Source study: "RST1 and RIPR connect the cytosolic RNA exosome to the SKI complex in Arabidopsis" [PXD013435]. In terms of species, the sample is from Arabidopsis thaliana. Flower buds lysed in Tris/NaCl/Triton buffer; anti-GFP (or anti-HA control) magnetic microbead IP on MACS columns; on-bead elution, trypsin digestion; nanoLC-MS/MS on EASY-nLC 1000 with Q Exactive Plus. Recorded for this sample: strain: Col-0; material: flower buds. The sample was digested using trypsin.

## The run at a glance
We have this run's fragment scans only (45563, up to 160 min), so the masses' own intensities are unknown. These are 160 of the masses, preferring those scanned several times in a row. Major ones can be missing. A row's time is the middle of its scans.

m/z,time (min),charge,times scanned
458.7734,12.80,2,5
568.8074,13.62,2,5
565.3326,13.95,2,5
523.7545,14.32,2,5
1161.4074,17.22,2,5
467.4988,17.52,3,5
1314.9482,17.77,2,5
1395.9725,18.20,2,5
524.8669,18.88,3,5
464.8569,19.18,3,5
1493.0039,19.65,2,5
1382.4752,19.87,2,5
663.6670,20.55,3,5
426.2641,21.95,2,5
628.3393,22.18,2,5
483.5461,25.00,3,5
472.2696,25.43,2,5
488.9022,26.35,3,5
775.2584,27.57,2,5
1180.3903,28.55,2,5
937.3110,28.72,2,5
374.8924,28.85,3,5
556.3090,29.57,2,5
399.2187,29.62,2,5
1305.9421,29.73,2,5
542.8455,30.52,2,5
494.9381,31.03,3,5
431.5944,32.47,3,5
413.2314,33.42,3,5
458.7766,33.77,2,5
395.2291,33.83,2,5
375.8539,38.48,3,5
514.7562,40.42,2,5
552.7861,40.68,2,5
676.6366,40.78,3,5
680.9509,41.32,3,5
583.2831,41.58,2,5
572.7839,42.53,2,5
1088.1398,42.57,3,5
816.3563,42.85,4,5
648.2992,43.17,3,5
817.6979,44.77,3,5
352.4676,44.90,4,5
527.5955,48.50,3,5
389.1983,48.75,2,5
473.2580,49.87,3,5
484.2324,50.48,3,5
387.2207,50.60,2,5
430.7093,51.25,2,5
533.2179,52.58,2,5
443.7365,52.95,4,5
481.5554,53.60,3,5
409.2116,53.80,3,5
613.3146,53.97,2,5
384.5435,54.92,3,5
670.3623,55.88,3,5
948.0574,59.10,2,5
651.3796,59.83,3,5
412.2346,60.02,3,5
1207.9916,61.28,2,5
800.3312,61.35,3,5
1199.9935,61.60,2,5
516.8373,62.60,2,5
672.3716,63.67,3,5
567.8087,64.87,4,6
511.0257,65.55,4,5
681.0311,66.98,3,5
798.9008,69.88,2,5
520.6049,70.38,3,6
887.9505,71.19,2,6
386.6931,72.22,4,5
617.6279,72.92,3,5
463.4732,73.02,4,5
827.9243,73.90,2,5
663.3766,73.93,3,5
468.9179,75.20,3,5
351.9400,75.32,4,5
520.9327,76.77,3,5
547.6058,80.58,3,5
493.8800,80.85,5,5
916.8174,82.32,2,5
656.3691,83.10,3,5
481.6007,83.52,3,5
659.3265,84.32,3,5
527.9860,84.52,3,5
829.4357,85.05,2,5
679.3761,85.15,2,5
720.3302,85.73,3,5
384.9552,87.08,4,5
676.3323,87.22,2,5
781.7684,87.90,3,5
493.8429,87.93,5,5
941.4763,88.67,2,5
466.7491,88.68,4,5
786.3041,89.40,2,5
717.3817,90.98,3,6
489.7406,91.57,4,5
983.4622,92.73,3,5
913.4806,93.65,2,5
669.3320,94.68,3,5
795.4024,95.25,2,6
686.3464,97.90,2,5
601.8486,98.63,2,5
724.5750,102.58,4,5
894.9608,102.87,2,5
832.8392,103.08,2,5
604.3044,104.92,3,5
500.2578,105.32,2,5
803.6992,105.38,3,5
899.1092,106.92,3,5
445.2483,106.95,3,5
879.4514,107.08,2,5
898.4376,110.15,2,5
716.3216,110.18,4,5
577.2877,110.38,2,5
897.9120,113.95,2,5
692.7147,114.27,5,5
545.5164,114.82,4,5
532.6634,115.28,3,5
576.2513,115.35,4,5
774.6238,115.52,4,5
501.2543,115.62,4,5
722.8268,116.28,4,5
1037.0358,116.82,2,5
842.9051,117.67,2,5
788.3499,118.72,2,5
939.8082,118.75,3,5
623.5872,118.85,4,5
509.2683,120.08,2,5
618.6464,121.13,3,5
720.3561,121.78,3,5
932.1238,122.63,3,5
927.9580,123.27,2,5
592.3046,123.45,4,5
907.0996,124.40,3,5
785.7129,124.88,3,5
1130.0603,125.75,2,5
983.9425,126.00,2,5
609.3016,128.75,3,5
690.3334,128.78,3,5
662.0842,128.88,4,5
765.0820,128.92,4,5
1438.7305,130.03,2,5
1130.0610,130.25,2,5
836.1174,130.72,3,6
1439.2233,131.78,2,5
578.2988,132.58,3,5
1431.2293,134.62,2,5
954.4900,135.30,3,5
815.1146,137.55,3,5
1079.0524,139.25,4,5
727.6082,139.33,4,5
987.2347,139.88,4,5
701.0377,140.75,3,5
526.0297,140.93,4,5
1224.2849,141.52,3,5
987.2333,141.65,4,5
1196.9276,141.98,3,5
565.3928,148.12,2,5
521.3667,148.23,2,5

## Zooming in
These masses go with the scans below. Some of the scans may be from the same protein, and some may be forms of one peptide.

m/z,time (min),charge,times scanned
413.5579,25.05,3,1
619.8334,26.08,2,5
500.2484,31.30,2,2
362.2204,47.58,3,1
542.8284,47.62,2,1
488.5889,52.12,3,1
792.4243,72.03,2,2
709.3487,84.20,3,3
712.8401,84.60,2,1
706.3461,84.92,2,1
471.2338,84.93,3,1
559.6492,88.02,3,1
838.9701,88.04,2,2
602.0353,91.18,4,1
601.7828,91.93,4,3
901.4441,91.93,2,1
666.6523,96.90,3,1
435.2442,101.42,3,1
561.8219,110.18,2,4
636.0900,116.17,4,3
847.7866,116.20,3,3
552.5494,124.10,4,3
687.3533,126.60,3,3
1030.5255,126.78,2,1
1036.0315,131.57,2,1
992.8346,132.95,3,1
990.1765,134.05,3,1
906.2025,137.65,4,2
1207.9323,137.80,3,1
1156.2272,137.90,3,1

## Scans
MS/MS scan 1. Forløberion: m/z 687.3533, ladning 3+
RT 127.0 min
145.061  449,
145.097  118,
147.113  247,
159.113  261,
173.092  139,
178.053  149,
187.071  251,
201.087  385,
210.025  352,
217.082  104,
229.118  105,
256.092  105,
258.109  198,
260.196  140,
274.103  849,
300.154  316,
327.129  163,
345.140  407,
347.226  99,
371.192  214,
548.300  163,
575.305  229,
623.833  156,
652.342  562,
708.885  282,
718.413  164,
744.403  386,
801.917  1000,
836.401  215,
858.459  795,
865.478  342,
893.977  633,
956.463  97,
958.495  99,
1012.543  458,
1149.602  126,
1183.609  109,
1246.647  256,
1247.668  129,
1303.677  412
Likeliest peptide: SGEALDAIGPHFFAVNSSLK, almost certain, 99%
Protein: Myrosinase-binding protein 2 (F-ATMBP, Q9SAV1) (or a close relative)
Annotation: 145.06 -> b2; 147.11 -> y1; 173.09 -> int(EA-CO); 187.07 -> int(GE); 201.09 -> int(EA); 229.12 -> int(LD); 256.09 -> b3-H2O; 258.11 -> int(GEA); 260.20 -> y2; 274.10 -> b3; 300.15 -> int(ALD); 327.13 -> b4-H2O; 345.14 -> b4; 347.23 -> y3; 371.19 -> int(GEAL); 548.30 -> y5; 575.31 -> y10++; 623.83 -> y11++; 652.34 -> y12++; 708.89 -> y13++; 718.41 -> y7; 744.40 -> y14++; 801.92 -> y15++; 858.46 -> y16++; 865.48 -> y8; 893.98 -> y17++; 958.50 -> y18++; 1012.54 -> y9; 1149.60 -> y10; 1246.65 -> y11; 1303.68 -> y12

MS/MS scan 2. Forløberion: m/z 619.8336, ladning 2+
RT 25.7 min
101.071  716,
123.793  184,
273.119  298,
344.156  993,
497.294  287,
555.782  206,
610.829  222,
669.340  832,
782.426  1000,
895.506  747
Likeliest peptide: GSQAILGDRHGK, highly likely, 90%
Protein: Myrosinase-binding protein 2 (F-ATMBP, Q9SAV1)
Annotation: 101.07 -> immonium Q; 273.12 -> b3; 344.16 -> b4; 497.29 -> y4; 610.83 -> precursor-H2O++; 669.34 -> y6; 782.43 -> y7; 895.51 -> y8

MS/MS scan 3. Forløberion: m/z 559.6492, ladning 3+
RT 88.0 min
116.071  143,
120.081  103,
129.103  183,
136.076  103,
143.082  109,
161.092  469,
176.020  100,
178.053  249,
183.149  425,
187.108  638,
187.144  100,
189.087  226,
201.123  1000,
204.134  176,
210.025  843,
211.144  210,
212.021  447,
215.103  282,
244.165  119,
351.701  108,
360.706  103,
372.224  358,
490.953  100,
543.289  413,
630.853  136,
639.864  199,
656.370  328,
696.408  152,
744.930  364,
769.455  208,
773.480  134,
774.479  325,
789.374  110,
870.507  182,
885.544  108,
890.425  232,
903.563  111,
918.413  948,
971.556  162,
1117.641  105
Likeliest peptide: TSPILGHTTLLGNPAGK, almost certain, 99%
Protein: Myrosinase-binding protein 2 (F-ATMBP, Q9SAV1) (or a close relative)
Annotation: 129.10 -> y1-H2O; 161.09 -> a2; 187.11 -> y2-NH3; 189.09 -> b2; 204.13 -> y2; 372.22 -> y4; 543.29 -> y6; 630.85 -> y13-H2O++; 639.86 -> y13++; 656.37 -> y7; 696.41 -> y14++; 744.93 -> y15++; 769.46 -> y8; 870.51 -> y9; 971.56 -> y10

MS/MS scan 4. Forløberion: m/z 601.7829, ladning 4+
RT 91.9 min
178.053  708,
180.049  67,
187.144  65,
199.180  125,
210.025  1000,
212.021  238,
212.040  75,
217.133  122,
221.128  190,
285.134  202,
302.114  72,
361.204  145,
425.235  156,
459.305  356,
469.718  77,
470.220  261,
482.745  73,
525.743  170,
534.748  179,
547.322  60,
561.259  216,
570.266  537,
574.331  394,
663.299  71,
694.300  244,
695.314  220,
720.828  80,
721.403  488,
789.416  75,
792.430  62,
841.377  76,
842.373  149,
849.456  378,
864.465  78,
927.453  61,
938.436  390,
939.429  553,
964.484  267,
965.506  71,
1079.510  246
Likeliest peptide: HFKPQGGN[+0.9840]GGSAWDDGAFDGVRK, highly likely, 85%
Protein: Myrosinase-binding protein 2 (F-ATMBP, Q9SAV1) (or a close relative)
Annotation: 285.13 -> b2; 302.11 -> int(WD); 361.20 -> y6++; 425.24 -> y8++; 459.31 -> y4; 482.75 -> y9++; 525.74 -> b11-H2O++; 534.75 -> b11++; 561.26 -> b12-H2O++; 570.27 -> b12++; 574.33 -> y5; 663.30 -> b13++; 720.83 -> b14++; 721.40 -> y6; 792.43 -> y7; 842.37 -> b17++; 849.46 -> y8; 964.48 -> y9; 1079.51 -> y10

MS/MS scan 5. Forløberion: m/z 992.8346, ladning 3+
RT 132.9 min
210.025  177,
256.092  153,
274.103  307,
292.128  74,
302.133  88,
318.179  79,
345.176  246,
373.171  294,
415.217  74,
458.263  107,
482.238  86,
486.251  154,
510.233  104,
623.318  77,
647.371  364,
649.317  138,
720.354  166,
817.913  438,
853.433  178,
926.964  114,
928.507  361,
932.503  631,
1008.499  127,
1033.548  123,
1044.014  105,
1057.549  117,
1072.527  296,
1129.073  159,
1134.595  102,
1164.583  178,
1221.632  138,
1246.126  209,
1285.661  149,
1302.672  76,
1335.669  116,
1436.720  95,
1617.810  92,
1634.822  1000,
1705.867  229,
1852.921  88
Likeliest peptide: ASDVLYALGAYFAPTTNSTTPSTPSTSKK, almost certain, 99%
Protein: Myrosinase-binding protein 2 (F-ATMBP, Q9SAV1)
Annotation: 256.09 -> b3-H2O; 274.10 -> b3; 292.13 -> int(GAY); 302.13 -> int(SDV); 345.18 -> a4; 373.17 -> b4; 415.22 -> int(SDVL); 458.26 -> a5; 486.25 -> b5; 647.37 -> y6; 649.32 -> b6; 720.35 -> b7; 817.91 -> y16++; 853.43 -> y17++; 926.96 -> y18++; 932.50 -> y9; 1008.50 -> y19++; 1033.55 -> y10; 1044.01 -> y20++; 1072.53 -> y21++; 1129.07 -> y22++; 1134.60 -> y11; 1164.58 -> y23++; 1221.63 -> y12; 1246.13 -> y24++; 1302.67 -> y25++; 1335.67 -> y13; 1436.72 -> y14; 1634.82 -> y16; 1705.87 -> y17; 1852.92 -> y18

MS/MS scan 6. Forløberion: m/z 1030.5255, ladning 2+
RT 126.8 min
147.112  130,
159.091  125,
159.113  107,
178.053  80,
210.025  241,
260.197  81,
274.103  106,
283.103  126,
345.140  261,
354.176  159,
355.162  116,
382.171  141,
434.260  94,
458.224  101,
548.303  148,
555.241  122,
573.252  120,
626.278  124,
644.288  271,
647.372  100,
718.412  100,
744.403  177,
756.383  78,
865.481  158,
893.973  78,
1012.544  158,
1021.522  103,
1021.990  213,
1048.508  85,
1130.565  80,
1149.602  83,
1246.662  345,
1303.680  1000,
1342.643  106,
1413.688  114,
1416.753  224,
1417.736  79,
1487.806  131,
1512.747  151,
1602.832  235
Same neutral mass as scan 1, at another charge and at about the same time. Recurring here: scan 1's y7, y8, y9, y10, y11, y12, y14++ and y17++.
Likeliest peptide: SGEALDAIGPHFFAVNSSLK, almost certain, 99%
Protein: Myrosinase-binding protein 2 (F-ATMBP, Q9SAV1) (or a close relative)
Annotation: 147.11 -> y1; 260.20 -> y2; 274.10 -> b3; 345.14 -> b4; 434.26 -> y4; 458.22 -> b5; 548.30 -> y5; 555.24 -> b6-H2O; 573.25 -> b6; 626.28 -> b7-H2O; 644.29 -> b7; 647.37 -> y6; 718.41 -> y7; 744.40 -> y14++; 865.48 -> y8; 893.97 -> y17++; 1012.54 -> y9; 1021.52 -> precursor-H2O++; 1048.51 -> b11; 1149.60 -> y10; 1246.66 -> y11; 1303.68 -> y12; 1342.64 -> b13; 1413.69 -> b14; 1416.75 -> y13; 1487.81 -> y14; 1512.75 -> b15; 1602.83 -> y15

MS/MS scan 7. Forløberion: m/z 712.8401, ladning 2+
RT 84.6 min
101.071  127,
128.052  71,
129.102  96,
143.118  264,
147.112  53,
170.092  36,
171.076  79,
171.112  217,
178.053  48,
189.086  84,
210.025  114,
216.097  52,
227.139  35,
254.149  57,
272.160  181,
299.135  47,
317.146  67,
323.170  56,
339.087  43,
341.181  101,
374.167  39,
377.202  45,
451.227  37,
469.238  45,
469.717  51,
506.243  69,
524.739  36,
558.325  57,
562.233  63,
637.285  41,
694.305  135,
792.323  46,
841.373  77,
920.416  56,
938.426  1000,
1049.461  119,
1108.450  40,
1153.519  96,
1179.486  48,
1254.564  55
Likeliest peptide: GITSQPFGMETEK, almost certain, 99%
Protein: Myrosinase-binding protein 2 (F-ATMBP, Q9SAV1)
Annotation: 101.07 -> immonium Q; 129.10 -> y1-H2O; 143.12 -> a2; 147.11 -> y1; 171.08 -> int(TS-H2O); 171.11 -> b2; 189.09 -> int(TS); 216.10 -> int(SQ); 254.15 -> b3-H2O; 272.16 -> b3; 299.14 -> int(TSQ-H2O); 317.15 -> int(TSQ); 341.18 -> b4-H2O; 377.20 -> y3; 469.24 -> b5-H2O; 469.72 -> y8++; 506.24 -> y4; 524.74 -> y9-H2O++; 562.23 -> int(PFGME); 637.29 -> y5; 694.31 -> y6; 841.37 -> y7; 920.42 -> y8-H2O; 938.43 -> y8; 1049.46 -> y9-NH3; 1153.52 -> y10; 1254.56 -> y11

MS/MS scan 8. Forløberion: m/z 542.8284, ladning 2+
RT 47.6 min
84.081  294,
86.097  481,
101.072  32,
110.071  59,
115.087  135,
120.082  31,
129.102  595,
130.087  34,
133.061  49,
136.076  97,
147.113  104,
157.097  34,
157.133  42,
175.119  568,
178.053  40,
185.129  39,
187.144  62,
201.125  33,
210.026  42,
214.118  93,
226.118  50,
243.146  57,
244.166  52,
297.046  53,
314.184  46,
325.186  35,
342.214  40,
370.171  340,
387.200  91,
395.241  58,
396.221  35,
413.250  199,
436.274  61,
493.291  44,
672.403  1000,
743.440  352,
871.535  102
Likeliest peptide: VNKAPLSLSR, almost certain, 99%
Protein: Large ribosomal subunit protein eL18y (RPL18B, P42791) (or a close relative)
Annotation: 84.08 -> immonium K-NH3; 86.10 -> immonium L/I; 175.12 -> y1; 201.13 -> int(LS); 214.12 -> b2; 243.15 -> int(NK); 314.18 -> int(NKA); 325.19 -> b3-NH3; 342.21 -> b3; 395.24 -> b4-H2O; 396.22 -> b4-NH3; 413.25 -> b4; 436.27 -> y8++; 493.29 -> y9++; 672.40 -> y6; 743.44 -> y7; 871.54 -> y8

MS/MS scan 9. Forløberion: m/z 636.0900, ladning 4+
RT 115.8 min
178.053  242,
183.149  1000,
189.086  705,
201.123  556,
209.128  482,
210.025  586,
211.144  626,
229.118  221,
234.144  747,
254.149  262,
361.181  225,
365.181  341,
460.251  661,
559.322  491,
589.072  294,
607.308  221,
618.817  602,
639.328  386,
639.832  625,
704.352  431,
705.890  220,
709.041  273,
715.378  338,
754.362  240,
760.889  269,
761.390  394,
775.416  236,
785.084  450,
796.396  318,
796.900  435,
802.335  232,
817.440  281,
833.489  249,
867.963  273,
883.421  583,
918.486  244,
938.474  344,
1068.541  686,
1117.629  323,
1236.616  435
Against scan 3, this peptide measures about 864.41 Da heavier. Shared peaks include that scan's b2. Shifted by that mass: scan 3's y2 to 1068.54 (y9 here), y4 to 1236.62 (y11 here).
Likeliest peptide: TSPILGHTTLLGNPAGKEFMLESK, highly likely, 90%
Protein: Myrosinase-binding protein 2 (F-ATMBP, Q9SAV1) (or a close relative)
Annotation: 189.09 -> b2; 234.14 -> y2; 589.07 -> y22++++; 607.31 -> y5; 618.82 -> y11++; 704.35 -> y13++; 760.89 -> y14++; 761.39 -> y14++ M+1; 785.08 -> y22+++; 817.44 -> y15++; 867.96 -> y16++; 883.42 -> y7; 918.49 -> y17++; 1068.54 -> y9; 1236.62 -> y11

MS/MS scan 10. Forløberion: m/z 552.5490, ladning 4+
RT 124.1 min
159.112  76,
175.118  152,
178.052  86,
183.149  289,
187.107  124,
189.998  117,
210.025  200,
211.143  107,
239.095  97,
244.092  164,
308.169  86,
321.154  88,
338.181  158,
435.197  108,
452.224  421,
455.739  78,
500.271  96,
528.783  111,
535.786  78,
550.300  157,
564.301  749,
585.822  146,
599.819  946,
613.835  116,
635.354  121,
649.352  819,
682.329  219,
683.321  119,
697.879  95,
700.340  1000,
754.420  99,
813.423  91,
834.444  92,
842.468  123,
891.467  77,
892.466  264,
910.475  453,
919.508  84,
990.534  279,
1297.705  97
Likeliest peptide: AGDLVHQIGVHAVPIFTNYR, almost certain, 99%
Protein: Myrosinase-binding protein 2 (F-ATMBP, Q9SAV1) (or a close relative)
Annotation: 175.12 -> y1; 183.15 -> int(PI-CO); 211.14 -> int(PI); 244.09 -> b3; 308.17 -> int(VHA); 321.15 -> y2-NH3; 338.18 -> y2; 435.20 -> y3-NH3; 452.22 -> y3; 455.74 -> y7++; 564.30 -> b11++; 599.82 -> b12++; 649.35 -> b13++; 682.33 -> y5-H2O; 697.88 -> b14++; 700.34 -> y5; 754.42 -> b15++; 813.42 -> y6; 834.44 -> b8; 891.47 -> b9; 892.47 -> y7-H2O; 910.48 -> y7; 990.53 -> b10; 1297.71 -> b13

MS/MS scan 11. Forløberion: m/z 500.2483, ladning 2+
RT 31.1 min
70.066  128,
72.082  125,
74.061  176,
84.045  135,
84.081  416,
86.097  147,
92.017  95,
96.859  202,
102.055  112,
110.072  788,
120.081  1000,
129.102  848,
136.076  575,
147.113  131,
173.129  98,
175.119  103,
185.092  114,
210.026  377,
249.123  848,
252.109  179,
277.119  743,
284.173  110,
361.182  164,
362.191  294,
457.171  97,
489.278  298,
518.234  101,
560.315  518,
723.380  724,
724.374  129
Likeliest peptide: FEYAKGER, almost certain, 99%
Protein: Myrosinase-binding protein 2 (F-ATMBP, Q9SAV1) (or a close relative)
Annotation: 84.05 -> immonium E-H2O; 84.08 -> immonium K-NH3; 102.06 -> immonium E; 120.08 -> immonium F; 136.08 -> immonium Y; 175.12 -> y1; 249.12 -> a2; 277.12 -> b2; 361.18 -> y3; 362.19 -> y6++; 489.28 -> y4; 560.32 -> y5; 723.38 -> y6

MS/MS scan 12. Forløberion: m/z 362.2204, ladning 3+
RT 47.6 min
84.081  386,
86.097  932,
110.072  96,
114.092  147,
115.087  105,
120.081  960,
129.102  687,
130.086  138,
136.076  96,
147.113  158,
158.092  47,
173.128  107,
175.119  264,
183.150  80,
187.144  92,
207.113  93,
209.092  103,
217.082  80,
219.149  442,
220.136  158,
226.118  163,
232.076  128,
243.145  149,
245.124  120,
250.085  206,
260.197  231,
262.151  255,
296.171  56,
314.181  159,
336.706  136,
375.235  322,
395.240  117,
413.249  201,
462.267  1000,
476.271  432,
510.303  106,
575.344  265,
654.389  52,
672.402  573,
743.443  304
The same neutral mass as scan 8, in a different charge state and at about the same time. Recurring here: scan 8's b4, y1, y6 and y7.
Likeliest peptide: VNKAPLSLSR, almost certain, 99%
Protein: Large ribosomal subunit protein eL18y (RPL18B, P42791) (or a close relative)
Annotation: 84.08 -> immonium K-NH3; 86.10 -> immonium L/I; 158.09 -> y1-NH3; 175.12 -> y1; 243.15 -> int(NK); 245.12 -> y2-NH3; 262.15 -> y2; 314.18 -> int(NKA); 336.71 -> y6++; 375.24 -> y3; 395.24 -> b4-H2O; 413.25 -> b4; 462.27 -> y4; 510.30 -> b5; 654.39 -> y6-H2O; 672.40 -> y6; 743.44 -> y7

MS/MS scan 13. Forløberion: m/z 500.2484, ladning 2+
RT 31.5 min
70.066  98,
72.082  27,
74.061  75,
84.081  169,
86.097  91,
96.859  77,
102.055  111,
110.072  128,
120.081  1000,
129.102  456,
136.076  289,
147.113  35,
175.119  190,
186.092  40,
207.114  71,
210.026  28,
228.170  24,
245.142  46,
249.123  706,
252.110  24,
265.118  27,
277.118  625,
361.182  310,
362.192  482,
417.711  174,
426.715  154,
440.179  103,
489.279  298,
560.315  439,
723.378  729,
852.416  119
The same precursor as scan 11 and at about the same time. Recurring here: that scan's b2, y1, y3, y4, y5, y6 and y6++.
Likeliest peptide: FEYAKGER, almost certain, 99%
Protein: Myrosinase-binding protein 2 (F-ATMBP, Q9SAV1) (or a close relative)
Annotation: 84.08 -> immonium K-NH3; 102.06 -> immonium E; 120.08 -> immonium F; 136.08 -> immonium Y; 175.12 -> y1; 245.14 -> y4++; 249.12 -> a2; 277.12 -> b2; 361.18 -> y3; 362.19 -> y6++; 417.71 -> y7-H2O++; 426.72 -> y7++; 440.18 -> b3; 489.28 -> y4; 560.32 -> y5; 723.38 -> y6; 852.42 -> y7

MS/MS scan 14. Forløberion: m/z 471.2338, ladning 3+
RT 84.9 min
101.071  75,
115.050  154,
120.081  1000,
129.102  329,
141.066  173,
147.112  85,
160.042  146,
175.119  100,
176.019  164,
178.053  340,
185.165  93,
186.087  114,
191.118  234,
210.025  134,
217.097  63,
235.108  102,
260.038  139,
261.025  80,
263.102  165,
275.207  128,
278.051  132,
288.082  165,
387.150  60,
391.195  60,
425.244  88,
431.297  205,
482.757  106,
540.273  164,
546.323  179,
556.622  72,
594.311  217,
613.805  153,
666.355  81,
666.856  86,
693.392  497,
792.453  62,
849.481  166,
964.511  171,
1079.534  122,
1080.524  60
Likeliest peptide: GGAFDDGVFDGVKK, almost certain, 99%
Protein: Myrosinase-binding protein 2 (F-ATMBP, Q9SAV1) (or a close relative)
Annotation: 115.05 -> b2; 120.08 -> immonium F; 129.10 -> y1-H2O; 147.11 -> y1; 186.09 -> b3; 235.11 -> int(FD-CO); 263.10 -> int(FD); 275.21 -> y2; 288.08 -> int(DDG); 387.15 -> int(DDGV); 425.24 -> y8++; 431.30 -> y4; 482.76 -> y9++; 540.27 -> y10++; 546.32 -> y5; 613.81 -> y11++; 693.39 -> y6; 792.45 -> y7; 849.48 -> y8; 964.51 -> y9; 1079.53 -> y10

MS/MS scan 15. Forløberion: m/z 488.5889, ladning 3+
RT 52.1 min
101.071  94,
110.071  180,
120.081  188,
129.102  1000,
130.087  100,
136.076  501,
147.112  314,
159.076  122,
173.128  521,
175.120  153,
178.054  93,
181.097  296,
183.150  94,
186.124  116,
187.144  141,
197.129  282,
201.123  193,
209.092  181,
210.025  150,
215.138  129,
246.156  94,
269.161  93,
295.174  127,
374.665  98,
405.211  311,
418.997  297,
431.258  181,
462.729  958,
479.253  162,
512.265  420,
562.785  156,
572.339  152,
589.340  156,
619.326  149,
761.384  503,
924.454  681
Likeliest peptide: EPLTVYGDGKQTR, almost certain, 99%
Protein: UDP-glucuronic acid decarboxylase 2 (UXS2, Q9LZI2) (or a close relative)
Annotation: 101.07 -> immonium Q; 136.08 -> immonium Y; 173.13 -> int(TV-CO); 175.12 -> y1; 186.12 -> int(GK); 187.14 -> int(LT-CO); 197.13 -> int(LT-H2O); 201.12 -> int(TV); 209.09 -> b2-H2O; 215.14 -> int(LT); 295.17 -> y5++; 462.73 -> y8++; 512.27 -> y9++; 562.79 -> y10++; 589.34 -> y5; 619.33 -> y11++; 761.38 -> y7; 924.45 -> y8

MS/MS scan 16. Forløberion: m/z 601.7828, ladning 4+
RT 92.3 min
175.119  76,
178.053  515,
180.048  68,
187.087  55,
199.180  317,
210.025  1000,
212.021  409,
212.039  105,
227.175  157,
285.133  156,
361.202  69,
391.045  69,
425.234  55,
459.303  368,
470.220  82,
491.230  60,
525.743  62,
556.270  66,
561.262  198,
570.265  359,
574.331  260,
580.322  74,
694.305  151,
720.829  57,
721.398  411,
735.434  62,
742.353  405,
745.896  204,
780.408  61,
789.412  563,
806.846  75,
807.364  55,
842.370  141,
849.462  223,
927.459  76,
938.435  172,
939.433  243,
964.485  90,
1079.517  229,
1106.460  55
Same precursor as scan 4 and at about the same time. Shared peaks include scan 4's y4, y5, y6, y6++, y8, y8++, y9 and y10.
Likeliest peptide: HFKPQGGN[+0.9840]GGSAWDDGAFDGVRK, highly likely, 85%
Protein: Myrosinase-binding protein 2 (F-ATMBP, Q9SAV1) (or a close relative)
Annotation: 285.13 -> b2; 361.20 -> y6++; 425.23 -> y8++; 459.30 -> y4; 491.23 -> b10++; 525.74 -> b11-H2O++; 561.26 -> b12-H2O++; 570.27 -> b12++; 574.33 -> y5; 720.83 -> b14++; 721.40 -> y6; 806.85 -> b16++; 842.37 -> b17++; 849.46 -> y8; 964.49 -> y9; 1079.52 -> y10

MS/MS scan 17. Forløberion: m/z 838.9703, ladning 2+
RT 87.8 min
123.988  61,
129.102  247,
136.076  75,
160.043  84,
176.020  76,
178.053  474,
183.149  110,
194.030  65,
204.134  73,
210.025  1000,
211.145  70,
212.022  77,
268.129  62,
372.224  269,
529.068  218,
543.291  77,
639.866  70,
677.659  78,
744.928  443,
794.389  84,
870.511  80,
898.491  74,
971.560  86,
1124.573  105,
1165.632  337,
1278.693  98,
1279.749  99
Same neutral mass as scan 3, at another charge and at about the same time. The peaks in common include that scan's y2, y4, y6, y9, y10, y13++ and y15++.
Likeliest peptide: TSPILGHTTLLGNPAGK, almost certain, 99%
Protein: Myrosinase-binding protein 2 (F-ATMBP, Q9SAV1) (or a close relative)
Annotation: 129.10 -> y1-H2O; 204.13 -> y2; 268.13 -> b3-H2O; 372.22 -> y4; 543.29 -> y6; 639.87 -> y13++; 744.93 -> y15++; 870.51 -> y9; 971.56 -> y10; 1165.63 -> y12; 1278.69 -> y13

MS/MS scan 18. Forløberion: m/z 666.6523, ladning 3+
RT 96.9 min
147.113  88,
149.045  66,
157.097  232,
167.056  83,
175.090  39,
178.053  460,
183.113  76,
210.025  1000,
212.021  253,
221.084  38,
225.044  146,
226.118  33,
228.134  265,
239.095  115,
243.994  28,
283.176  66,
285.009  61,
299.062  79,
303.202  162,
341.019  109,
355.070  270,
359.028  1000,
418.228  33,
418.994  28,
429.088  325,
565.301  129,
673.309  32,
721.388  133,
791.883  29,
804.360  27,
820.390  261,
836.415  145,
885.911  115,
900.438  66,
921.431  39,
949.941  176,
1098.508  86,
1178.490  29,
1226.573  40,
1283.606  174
Likeliest peptide: VGAMGGNKGGAFDDGVFDGVK, almost certain, 99%
Protein: Myrosinase-binding protein 2 (F-ATMBP, Q9SAV1) (or a close relative)
Annotation: 147.11 -> y1; 157.10 -> b2; 228.13 -> b3; 303.20 -> y3; 418.23 -> y4; 565.30 -> y5; 721.39 -> y7; 791.88 -> y16++; 820.39 -> y17++; 836.42 -> y8; 885.91 -> y18++; 900.44 -> b11; 921.43 -> y19++; 949.94 -> y20++; 1098.51 -> y10; 1226.57 -> y12

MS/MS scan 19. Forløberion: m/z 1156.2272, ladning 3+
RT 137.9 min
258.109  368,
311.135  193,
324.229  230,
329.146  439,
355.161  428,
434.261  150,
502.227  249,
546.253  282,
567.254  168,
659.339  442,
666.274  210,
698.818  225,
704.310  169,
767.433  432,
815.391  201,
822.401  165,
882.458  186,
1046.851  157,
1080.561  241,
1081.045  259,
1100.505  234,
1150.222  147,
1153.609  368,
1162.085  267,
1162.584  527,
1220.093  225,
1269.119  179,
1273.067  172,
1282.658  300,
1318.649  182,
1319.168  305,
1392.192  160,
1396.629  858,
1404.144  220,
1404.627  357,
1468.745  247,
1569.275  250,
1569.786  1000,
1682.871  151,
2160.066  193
Likeliest peptide: QEAPQEFVVDYPNEHITSVEGTIDGYLSSLK via the M+1 peak, highly likely, 95%
Protein: Myrosinase-binding protein 2 (F-ATMBP, Q9SAV1) (or a close relative)
Annotation: 258.11 -> b2; 311.14 -> b3-H2O; 329.15 -> b3; 355.16 -> int(PQE); 434.26 -> y4; 502.23 -> int(PQEF); 666.27 -> b6-NH3; 767.43 -> y7; 882.46 -> y8; 1080.56 -> y20++; 1150.22 -> precursor-NH3+++; 1153.61 -> y11; 1162.09 -> y21++; 1162.58 -> y21++ M+1; 1269.12 -> y23++; 1282.66 -> y12; 1318.65 -> y24++; 1392.19 -> y25++; 1468.75 -> y14; 1569.28 -> y28++; 1569.79 -> y15; 1682.87 -> y16; 2160.07 -> y20

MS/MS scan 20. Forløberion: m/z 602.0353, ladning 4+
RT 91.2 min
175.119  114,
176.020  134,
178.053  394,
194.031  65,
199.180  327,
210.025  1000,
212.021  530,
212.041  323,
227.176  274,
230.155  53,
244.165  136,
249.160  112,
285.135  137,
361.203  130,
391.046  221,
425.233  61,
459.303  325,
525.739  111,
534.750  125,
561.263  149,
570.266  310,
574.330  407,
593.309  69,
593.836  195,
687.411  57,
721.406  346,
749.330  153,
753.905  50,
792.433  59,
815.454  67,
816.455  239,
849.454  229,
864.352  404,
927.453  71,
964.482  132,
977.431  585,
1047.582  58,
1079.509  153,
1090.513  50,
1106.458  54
Likeliest peptide: HFKPQGGN[+0.9840]GGSAWDDGAFDGVRK via the M+1 peak, highly likely, 85%
Protein: Myrosinase-binding protein 2 (F-ATMBP, Q9SAV1) (or a close relative)
Annotation: 230.16 -> y4++; 285.14 -> b2; 361.20 -> y6++; 425.23 -> y8++; 459.30 -> y4; 525.74 -> b11-H2O++; 534.75 -> b11++; 561.26 -> b12-H2O++; 570.27 -> b12++; 574.33 -> y5; 721.41 -> y6; 792.43 -> y7; 849.45 -> y8; 964.48 -> y9; 1079.51 -> y10

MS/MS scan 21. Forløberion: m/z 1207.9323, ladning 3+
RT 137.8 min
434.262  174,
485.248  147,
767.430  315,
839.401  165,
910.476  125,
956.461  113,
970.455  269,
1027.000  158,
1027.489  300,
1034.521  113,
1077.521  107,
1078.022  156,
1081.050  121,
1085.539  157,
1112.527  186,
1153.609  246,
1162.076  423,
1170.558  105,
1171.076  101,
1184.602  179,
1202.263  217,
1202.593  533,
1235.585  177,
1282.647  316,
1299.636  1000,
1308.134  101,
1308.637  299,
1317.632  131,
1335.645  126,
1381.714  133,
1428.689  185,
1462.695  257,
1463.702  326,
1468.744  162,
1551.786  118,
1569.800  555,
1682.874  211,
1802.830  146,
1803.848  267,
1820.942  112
Likeliest peptide: RQEAPQEFVVDYPNEHITSVEGTIDGYLSSLK, highly likely, 90%
Protein: Myrosinase-binding protein 2 (F-ATMBP, Q9SAV1) (or a close relative)
Annotation: 434.26 -> y4; 485.25 -> b4; 767.43 -> y7; 839.40 -> b7; 910.48 -> y17++; 970.46 -> b16++; 1027.00 -> b17++; 1077.52 -> b18++; 1078.02 -> b18++ M+1; 1085.54 -> b9; 1112.53 -> b19-NH3++; 1153.61 -> y11; 1162.08 -> y21++; 1170.56 -> b20++; 1184.60 -> b10; 1202.26 -> precursor-NH3+++; 1202.59 -> precursor-NH3+++ M+1; 1282.65 -> y12; 1299.64 -> b11; 1381.71 -> y13; 1462.70 -> b12; 1463.70 -> b12 M+1; 1468.74 -> y14; 1551.79 -> y15-H2O; 1569.80 -> y15; 1682.87 -> y16; 1802.83 -> b15; 1803.85 -> b15 M+1

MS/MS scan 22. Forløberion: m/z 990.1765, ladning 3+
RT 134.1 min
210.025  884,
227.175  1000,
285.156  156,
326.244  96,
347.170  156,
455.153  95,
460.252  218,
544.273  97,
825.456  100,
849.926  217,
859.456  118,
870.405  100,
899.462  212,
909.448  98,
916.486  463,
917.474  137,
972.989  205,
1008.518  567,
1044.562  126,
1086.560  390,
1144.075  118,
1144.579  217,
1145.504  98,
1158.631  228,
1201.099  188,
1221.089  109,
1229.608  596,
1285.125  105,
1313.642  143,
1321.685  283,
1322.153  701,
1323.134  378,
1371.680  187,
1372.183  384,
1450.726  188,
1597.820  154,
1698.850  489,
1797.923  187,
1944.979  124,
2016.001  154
Likeliest peptide: ILVGQGNDGVAFVTFEYNKGSQAILGDR, almost certain, 99%
Protein: Myrosinase-binding protein 2 (F-ATMBP, Q9SAV1)
Annotation: 227.18 -> b2; 285.16 -> int(VGQ); 326.24 -> b3; 347.17 -> y3; 460.25 -> y4; 849.93 -> y15++; 859.46 -> y8; 899.46 -> y16++; 916.49 -> y9; 972.99 -> y17++; 1008.52 -> y18++; 1086.56 -> y20++; 1144.08 -> y21++; 1144.58 -> y21++ M+1; 1158.63 -> y11; 1201.10 -> y22++; 1221.09 -> y23-NH3++; 1229.61 -> y23++; 1285.13 -> y24-NH3++; 1313.64 -> y25-NH3++; 1321.69 -> y12; 1322.15 -> y25++; 1371.68 -> y26++; 1372.18 -> y26++ M+1; 1450.73 -> y13; 1597.82 -> y14; 1698.85 -> y15; 1797.92 -> y16; 1944.98 -> y17; 2016.00 -> y18

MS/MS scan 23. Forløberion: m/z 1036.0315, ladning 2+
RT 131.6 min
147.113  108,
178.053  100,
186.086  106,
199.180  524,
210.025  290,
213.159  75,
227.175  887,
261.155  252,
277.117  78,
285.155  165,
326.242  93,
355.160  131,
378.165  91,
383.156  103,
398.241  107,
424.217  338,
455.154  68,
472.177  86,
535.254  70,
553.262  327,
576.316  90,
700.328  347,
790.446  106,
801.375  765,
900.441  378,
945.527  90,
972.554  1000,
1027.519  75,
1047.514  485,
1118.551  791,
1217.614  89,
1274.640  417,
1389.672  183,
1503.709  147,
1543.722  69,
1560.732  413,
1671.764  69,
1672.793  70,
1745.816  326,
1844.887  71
Against scan 22, the neutral mass is about 897.46 Da lighter. Shared peaks include that scan's b2 and b3. Shifted by that mass: that scan's y12 to 424.22 (y3 here), y13 to 553.26 (y4 here), y15 to 801.38 (y6 here), y17 to 1047.51 (y8 here), y18 to 1118.55 (y9 here).
Likeliest peptide: ILVGQGNDGVAFVTFEYNK, almost certain, 99%
Protein: Myrosinase-binding protein 2 (F-ATMBP, Q9SAV1) (or a close relative)
Annotation: 147.11 -> y1; 186.09 -> int(GQ); 199.18 -> a2; 213.16 -> int(LV); 227.18 -> b2; 261.16 -> y2; 277.12 -> int(FE); 285.16 -> int(VGQ); 326.24 -> b3; 378.17 -> int(TFE); 398.24 -> int(LVGQ); 424.22 -> y3; 535.25 -> y4-H2O; 553.26 -> y4; 700.33 -> y5; 801.38 -> y6; 900.44 -> y7; 1027.52 -> precursor-NH3++; 1047.51 -> y8; 1118.55 -> y9; 1217.61 -> y10; 1274.64 -> y11; 1389.67 -> y12; 1503.71 -> y13; 1560.73 -> y14; 1671.76 -> y15-NH3; 1745.82 -> y16; 1844.89 -> y17

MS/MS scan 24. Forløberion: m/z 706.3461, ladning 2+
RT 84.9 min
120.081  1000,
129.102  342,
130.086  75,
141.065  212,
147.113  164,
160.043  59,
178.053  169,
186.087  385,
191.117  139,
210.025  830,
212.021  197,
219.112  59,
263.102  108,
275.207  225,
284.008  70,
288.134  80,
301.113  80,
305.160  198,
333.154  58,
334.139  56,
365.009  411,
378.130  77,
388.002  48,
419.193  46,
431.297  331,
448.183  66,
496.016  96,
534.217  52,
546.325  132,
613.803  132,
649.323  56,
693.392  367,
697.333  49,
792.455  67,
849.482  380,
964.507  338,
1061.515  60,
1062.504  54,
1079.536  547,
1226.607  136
The same neutral mass as scan 14, in a different charge state and at about the same time. The peaks in common include that scan's y4, y5, y6, y7, y8, y9, y10 and y11++.
Likeliest peptide: GGAFDDGVFDGVKK, almost certain, 99%
Protein: Myrosinase-binding protein 2 (F-ATMBP, Q9SAV1) (or a close relative)
Annotation: 120.08 -> immonium F; 129.10 -> y1-H2O; 130.09 -> y1-NH3; 147.11 -> y1; 186.09 -> b3; 191.12 -> int(AF-CO); 219.11 -> int(AF); 263.10 -> int(FD); 275.21 -> y2; 305.16 -> a4; 333.15 -> b4; 334.14 -> int(AFD); 378.13 -> int(FDD); 419.19 -> int(DGVF); 431.30 -> y4; 448.18 -> b5; 546.33 -> y5; 613.80 -> y11++; 649.32 -> y12++; 693.39 -> y6; 697.33 -> precursor-H2O++; 792.46 -> y7; 849.48 -> y8; 964.51 -> y9; 1061.52 -> y10-H2O; 1062.50 -> y10-NH3; 1079.54 -> y10; 1226.61 -> y11

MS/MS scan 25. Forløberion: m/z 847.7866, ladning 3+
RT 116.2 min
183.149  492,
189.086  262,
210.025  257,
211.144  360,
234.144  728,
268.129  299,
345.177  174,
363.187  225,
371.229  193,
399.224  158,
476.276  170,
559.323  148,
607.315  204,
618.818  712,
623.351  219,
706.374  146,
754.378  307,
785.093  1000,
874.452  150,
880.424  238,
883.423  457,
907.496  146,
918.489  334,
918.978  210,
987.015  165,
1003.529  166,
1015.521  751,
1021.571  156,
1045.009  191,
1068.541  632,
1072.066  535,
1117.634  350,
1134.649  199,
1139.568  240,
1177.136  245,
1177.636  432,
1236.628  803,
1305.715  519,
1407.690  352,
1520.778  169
Same neutral mass as scan 9, in a different charge state and at about the same time. Recurring here: that scan's y2, y5, y7, y9, y11, y11++, y17++ and y22+++.
Likeliest peptide: TSPILGHTTLLGNPAGKEFMLESK, almost certain, 99%
Protein: Myrosinase-binding protein 2 (F-ATMBP, Q9SAV1) (or a close relative)
Annotation: 183.15 -> int(PI-CO); 189.09 -> b2; 211.14 -> int(PI); 234.14 -> y2; 268.13 -> b3-H2O; 345.18 -> y3-H2O; 363.19 -> y3; 371.23 -> a4; 399.22 -> b4; 476.28 -> y4; 607.32 -> y5; 618.82 -> y11++; 754.38 -> y6; 785.09 -> y22+++; 883.42 -> y7; 918.49 -> y17++; 987.02 -> y18++; 1015.52 -> y19++; 1021.57 -> b10; 1068.54 -> y9; 1072.07 -> y20++; 1134.65 -> b11; 1139.57 -> y10; 1177.14 -> y22++; 1177.64 -> y22++ M+1; 1236.63 -> y11; 1305.72 -> b13; 1407.69 -> y13; 1520.78 -> y14

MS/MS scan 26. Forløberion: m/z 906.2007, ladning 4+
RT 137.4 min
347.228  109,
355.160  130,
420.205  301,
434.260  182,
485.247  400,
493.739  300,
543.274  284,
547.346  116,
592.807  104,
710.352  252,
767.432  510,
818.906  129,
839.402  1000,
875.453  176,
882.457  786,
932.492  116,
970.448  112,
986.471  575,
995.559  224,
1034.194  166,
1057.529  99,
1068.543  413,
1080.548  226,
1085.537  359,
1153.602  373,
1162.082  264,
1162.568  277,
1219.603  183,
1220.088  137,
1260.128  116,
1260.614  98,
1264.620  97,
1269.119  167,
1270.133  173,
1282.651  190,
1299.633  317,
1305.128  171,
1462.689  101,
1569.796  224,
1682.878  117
Same neutral mass as scan 21, in a different charge state and at about the same time. Shared peaks include that scan's b16++, y4, y7, y11, y12, y15, y16 and y21++.
Likeliest peptide: RQEAPQEFVVDYPNEHITSVEGTIDGYLSSLK, almost certain, 99%
Protein: Myrosinase-binding protein 2 (F-ATMBP, Q9SAV1) (or a close relative)
Annotation: 347.23 -> y3; 355.16 -> int(PQE); 420.21 -> b7++; 434.26 -> y4; 485.25 -> b4; 493.74 -> b8++; 543.27 -> b9++; 547.35 -> y5; 592.81 -> b10++; 710.35 -> b6; 767.43 -> y7; 839.40 -> b7; 882.46 -> y8; 970.45 -> b16++; 986.47 -> b8; 1080.55 -> y20++; 1085.54 -> b9; 1153.60 -> y11; 1162.08 -> y21++; 1219.60 -> y22++; 1260.13 -> y23-H2O++; 1260.61 -> y23-NH3++; 1269.12 -> y23++; 1282.65 -> y12; 1299.63 -> b11; 1305.13 -> b23-H2O++; 1462.69 -> b12; 1569.80 -> y15; 1682.88 -> y16

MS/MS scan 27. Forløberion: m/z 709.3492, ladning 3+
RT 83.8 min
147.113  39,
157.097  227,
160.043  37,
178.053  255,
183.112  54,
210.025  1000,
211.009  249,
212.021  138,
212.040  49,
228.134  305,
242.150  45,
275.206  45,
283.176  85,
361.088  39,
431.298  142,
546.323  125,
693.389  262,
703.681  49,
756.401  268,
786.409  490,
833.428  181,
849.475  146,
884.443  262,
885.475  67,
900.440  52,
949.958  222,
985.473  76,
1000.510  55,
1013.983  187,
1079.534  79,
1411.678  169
Compared with scan 18, the neutral mass is about 128.09 Da heavier. The peaks in common include scan 18's b2, b3, b11 and y1. Shifted by that mass, divided by the ion's charge: that scan's y3 to 431.30 (y4 here), y4 to 546.32 (y5 here), y5 to 693.39 (y6 here), y7 to 849.48 (y8 here), y17++ to 884.44 (y18++ here).
Likeliest peptide: VGAMGGNKGGAFDDGVFDGVKK, almost certain, 99%
Protein: Myrosinase-binding protein 2 (F-ATMBP, Q9SAV1) (or a close relative)
Annotation: 147.11 -> y1; 157.10 -> b2; 228.13 -> b3; 275.21 -> y2; 431.30 -> y4; 546.32 -> y5; 693.39 -> y6; 703.68 -> precursor-NH3+++; 849.48 -> y8; 884.44 -> y18++; 900.44 -> b11; 949.96 -> y19++; 985.47 -> y20++; 1013.98 -> y21++; 1079.53 -> y10; 1411.68 -> y14

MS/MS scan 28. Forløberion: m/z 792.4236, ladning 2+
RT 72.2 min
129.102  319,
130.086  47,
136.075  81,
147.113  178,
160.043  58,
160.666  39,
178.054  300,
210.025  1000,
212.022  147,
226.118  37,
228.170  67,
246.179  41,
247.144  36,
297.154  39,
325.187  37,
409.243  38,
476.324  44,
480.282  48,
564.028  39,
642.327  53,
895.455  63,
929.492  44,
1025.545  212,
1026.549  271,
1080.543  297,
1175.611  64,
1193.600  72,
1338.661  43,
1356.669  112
Likeliest peptide: KVYIGQGDSGVAYVK, almost certain, 98%
Protein: Myrosinase-binding protein 2 (F-ATMBP, Q9SAV1) (or a close relative)
Annotation: 129.10 -> y1-H2O; 130.09 -> y1-NH3; 136.08 -> immonium Y; 147.11 -> y1; 228.17 -> b2; 246.18 -> y2; 409.24 -> y3; 480.28 -> y4; 895.46 -> y9; 1080.54 -> y11; 1175.61 -> b12; 1193.60 -> y12; 1338.66 -> b13; 1356.67 -> y13

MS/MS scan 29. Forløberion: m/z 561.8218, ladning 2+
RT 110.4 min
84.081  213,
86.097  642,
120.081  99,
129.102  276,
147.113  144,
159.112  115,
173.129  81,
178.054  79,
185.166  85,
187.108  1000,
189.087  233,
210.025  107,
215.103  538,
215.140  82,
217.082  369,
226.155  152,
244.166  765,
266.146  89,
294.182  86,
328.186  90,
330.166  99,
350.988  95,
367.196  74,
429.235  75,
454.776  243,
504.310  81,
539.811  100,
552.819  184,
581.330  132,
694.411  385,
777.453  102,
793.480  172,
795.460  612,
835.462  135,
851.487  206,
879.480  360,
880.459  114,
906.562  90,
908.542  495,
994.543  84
Likeliest peptide: SEIVTSLVFK, almost certain, 99%
Protein: Myrosinase-binding protein 2 (F-ATMBP, Q9SAV1) (or a close relative)
Annotation: 84.08 -> immonium K-NH3; 86.10 -> immonium L/I; 120.08 -> immonium F; 129.10 -> y1-H2O; 147.11 -> y1; 189.09 -> a2; 217.08 -> b2; 294.18 -> y2; 330.17 -> b3; 429.24 -> b4; 552.82 -> precursor-H2O++; 694.41 -> y6; 793.48 -> y7; 906.56 -> y8

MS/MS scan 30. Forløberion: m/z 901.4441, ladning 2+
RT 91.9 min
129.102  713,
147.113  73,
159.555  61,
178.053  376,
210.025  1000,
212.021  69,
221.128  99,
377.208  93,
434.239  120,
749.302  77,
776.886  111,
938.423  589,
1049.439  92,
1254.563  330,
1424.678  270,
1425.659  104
Likeliest peptide: TFKGITSQPFGMETEK via the M+1 peak, highly likely, 90%
Protein: Myrosinase-binding protein 2 (F-ATMBP, Q9SAV1)
Annotation: 129.10 -> y1-H2O; 147.11 -> y1; 221.13 -> a2; 377.21 -> y3; 434.24 -> b4; 776.89 -> y14++; 938.42 -> y8; 1254.56 -> y11; 1424.68 -> b13

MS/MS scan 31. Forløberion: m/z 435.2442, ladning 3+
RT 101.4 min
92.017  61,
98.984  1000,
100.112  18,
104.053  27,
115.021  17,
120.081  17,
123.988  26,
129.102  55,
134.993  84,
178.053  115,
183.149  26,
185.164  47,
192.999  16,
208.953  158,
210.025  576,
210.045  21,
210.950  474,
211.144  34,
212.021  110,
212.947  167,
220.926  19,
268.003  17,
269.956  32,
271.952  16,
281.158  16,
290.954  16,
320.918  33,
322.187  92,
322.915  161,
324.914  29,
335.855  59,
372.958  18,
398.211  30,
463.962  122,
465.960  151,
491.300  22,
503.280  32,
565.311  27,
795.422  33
Likeliest peptide: QGLPLMVKDFR, highly likely, 90%
Protein: UDP-glucuronic acid decarboxylase 2 (UXS2, Q9LZI2) (or a close relative)
Annotation: 104.05 -> immonium M; 120.08 -> immonium F; 281.16 -> b3-H2O; 322.19 -> y2; 335.86 -> y8+++; 398.21 -> y6++; 491.30 -> b5-H2O; 503.28 -> y8++; 565.31 -> y4; 795.42 -> y6

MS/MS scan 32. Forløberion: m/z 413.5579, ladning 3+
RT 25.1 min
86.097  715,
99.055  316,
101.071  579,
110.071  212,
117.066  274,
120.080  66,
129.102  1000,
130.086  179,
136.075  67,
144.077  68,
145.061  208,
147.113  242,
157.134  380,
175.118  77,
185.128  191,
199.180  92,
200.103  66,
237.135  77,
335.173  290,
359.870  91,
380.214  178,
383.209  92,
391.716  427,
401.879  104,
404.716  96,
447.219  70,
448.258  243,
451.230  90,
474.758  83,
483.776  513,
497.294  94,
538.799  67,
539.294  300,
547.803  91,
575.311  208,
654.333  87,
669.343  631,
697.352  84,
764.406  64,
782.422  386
The same neutral mass as scan 2, in a different charge state. Recurring here: scan 2's y4, y6 and y7.
Likeliest peptide: GSQAILGDRHGK, almost certain, 99%
Protein: Myrosinase-binding protein 2 (F-ATMBP, Q9SAV1)
Annotation: 86.10 -> immonium L/I; 101.07 -> immonium Q; 110.07 -> immonium H; 117.07 -> a2; 129.10 -> y1-H2O; 130.09 -> y1-NH3; 145.06 -> b2; 147.11 -> y1; 157.13 -> int(AI-CO); 185.13 -> int(AI); 200.10 -> int(QA); 335.17 -> y6++; 383.21 -> y7-NH3++; 391.72 -> y7++; 448.26 -> y8++; 483.78 -> y9++; 497.29 -> y4; 538.80 -> y10-H2O++; 539.29 -> y10-NH3++; 547.80 -> y10++; 669.34 -> y6; 764.41 -> y7-H2O; 782.42 -> y7

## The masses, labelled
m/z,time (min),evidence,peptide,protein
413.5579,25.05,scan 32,GSQAILGDRHGK,F-ATMBP
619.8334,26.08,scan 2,GSQAILGDRHGK,F-ATMBP
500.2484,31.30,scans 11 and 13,FEYAKGER,F-ATMBP (or a close relative)
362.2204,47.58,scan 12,VNKAPLSLSR,RPL18B (or a close relative)
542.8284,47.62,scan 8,VNKAPLSLSR,RPL18B (or a close relative)
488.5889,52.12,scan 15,EPLTVYGDGKQTR,UXS2 (or a close relative)
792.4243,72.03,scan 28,KVYIGQGDSGVAYVK,F-ATMBP (or a close relative)
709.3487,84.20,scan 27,VGAMGGNKGGAFDDGVFDGVKK,F-ATMBP (or a close relative)
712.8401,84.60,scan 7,GITSQPFGMETEK,F-ATMBP
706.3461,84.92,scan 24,GGAFDDGVFDGVKK,F-ATMBP (or a close relative)
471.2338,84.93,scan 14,GGAFDDGVFDGVKK,F-ATMBP (or a close relative)
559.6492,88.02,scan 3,TSPILGHTTLLGNPAGK,F-ATMBP (or a close relative)
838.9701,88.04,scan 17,TSPILGHTTLLGNPAGK,F-ATMBP (or a close relative)
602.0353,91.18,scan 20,HFKPQGGN[+0.9840]GGSAWDDGAFDGVRK via the M+1 peak,F-ATMBP (or a close relative)
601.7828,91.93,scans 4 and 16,HFKPQGGN[+0.9840]GGSAWDDGAFDGVRK,F-ATMBP (or a close relative)
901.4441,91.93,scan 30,TFKGITSQPFGMETEK via the M+1 peak,F-ATMBP
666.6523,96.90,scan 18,VGAMGGNKGGAFDDGVFDGVK,F-ATMBP (or a close relative)
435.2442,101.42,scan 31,QGLPLMVKDFR,UXS2 (or a close relative)
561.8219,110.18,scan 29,SEIVTSLVFK,F-ATMBP (or a close relative)
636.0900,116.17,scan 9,TSPILGHTTLLGNPAGKEFMLESK,F-ATMBP (or a close relative)
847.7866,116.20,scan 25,TSPILGHTTLLGNPAGKEFMLESK,F-ATMBP (or a close relative)
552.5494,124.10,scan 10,AGDLVHQIGVHAVPIFTNYR,F-ATMBP (or a close relative)
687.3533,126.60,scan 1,SGEALDAIGPHFFAVNSSLK,F-ATMBP (or a close relative)
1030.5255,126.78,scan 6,SGEALDAIGPHFFAVNSSLK,F-ATMBP (or a close relative)
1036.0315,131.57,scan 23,ILVGQGNDGVAFVTFEYNK,F-ATMBP (or a close relative)
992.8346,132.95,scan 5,ASDVLYALGAYFAPTTNSTTPSTPSTSKK,F-ATMBP
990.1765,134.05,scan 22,ILVGQGNDGVAFVTFEYNKGSQAILGDR,F-ATMBP
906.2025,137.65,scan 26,RQEAPQEFVVDYPNEHITSVEGTIDGYLSSLK,F-ATMBP (or a close relative)
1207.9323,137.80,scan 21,RQEAPQEFVVDYPNEHITSVEGTIDGYLSSLK,F-ATMBP (or a close relative)
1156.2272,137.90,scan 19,QEAPQEFVVDYPNEHITSVEGTIDGYLSSLK via the M+1 peak,F-ATMBP (or a close relative)

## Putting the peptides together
- Scans 1, 2, 3, 4, 5, 6, 7, 9, 10, 11, 13, 14, 16, 17, 18, 19, 20, 21, 22, 23, 24, 25, 26, 27, 28, 29, 30 and 32: 19 peptides of Myrosinase-binding protein 2 (F-ATMBP, Q9SAV1). These scans cover residues 5-26, 103-126, 138-180, 195-202, 211-242, 358-372, 420-445, 464-492, 515-545 and 620-639 of its 642 residues. 14 of the peptides could also come from a close relative.
- Scans 15 and 31: 2 peptides of UDP-glucuronic acid decarboxylase 2 (UXS2, Q9LZI2). These scans cover residues 315-327 and 412-422 of its 445 residues. Each could also come from a close relative.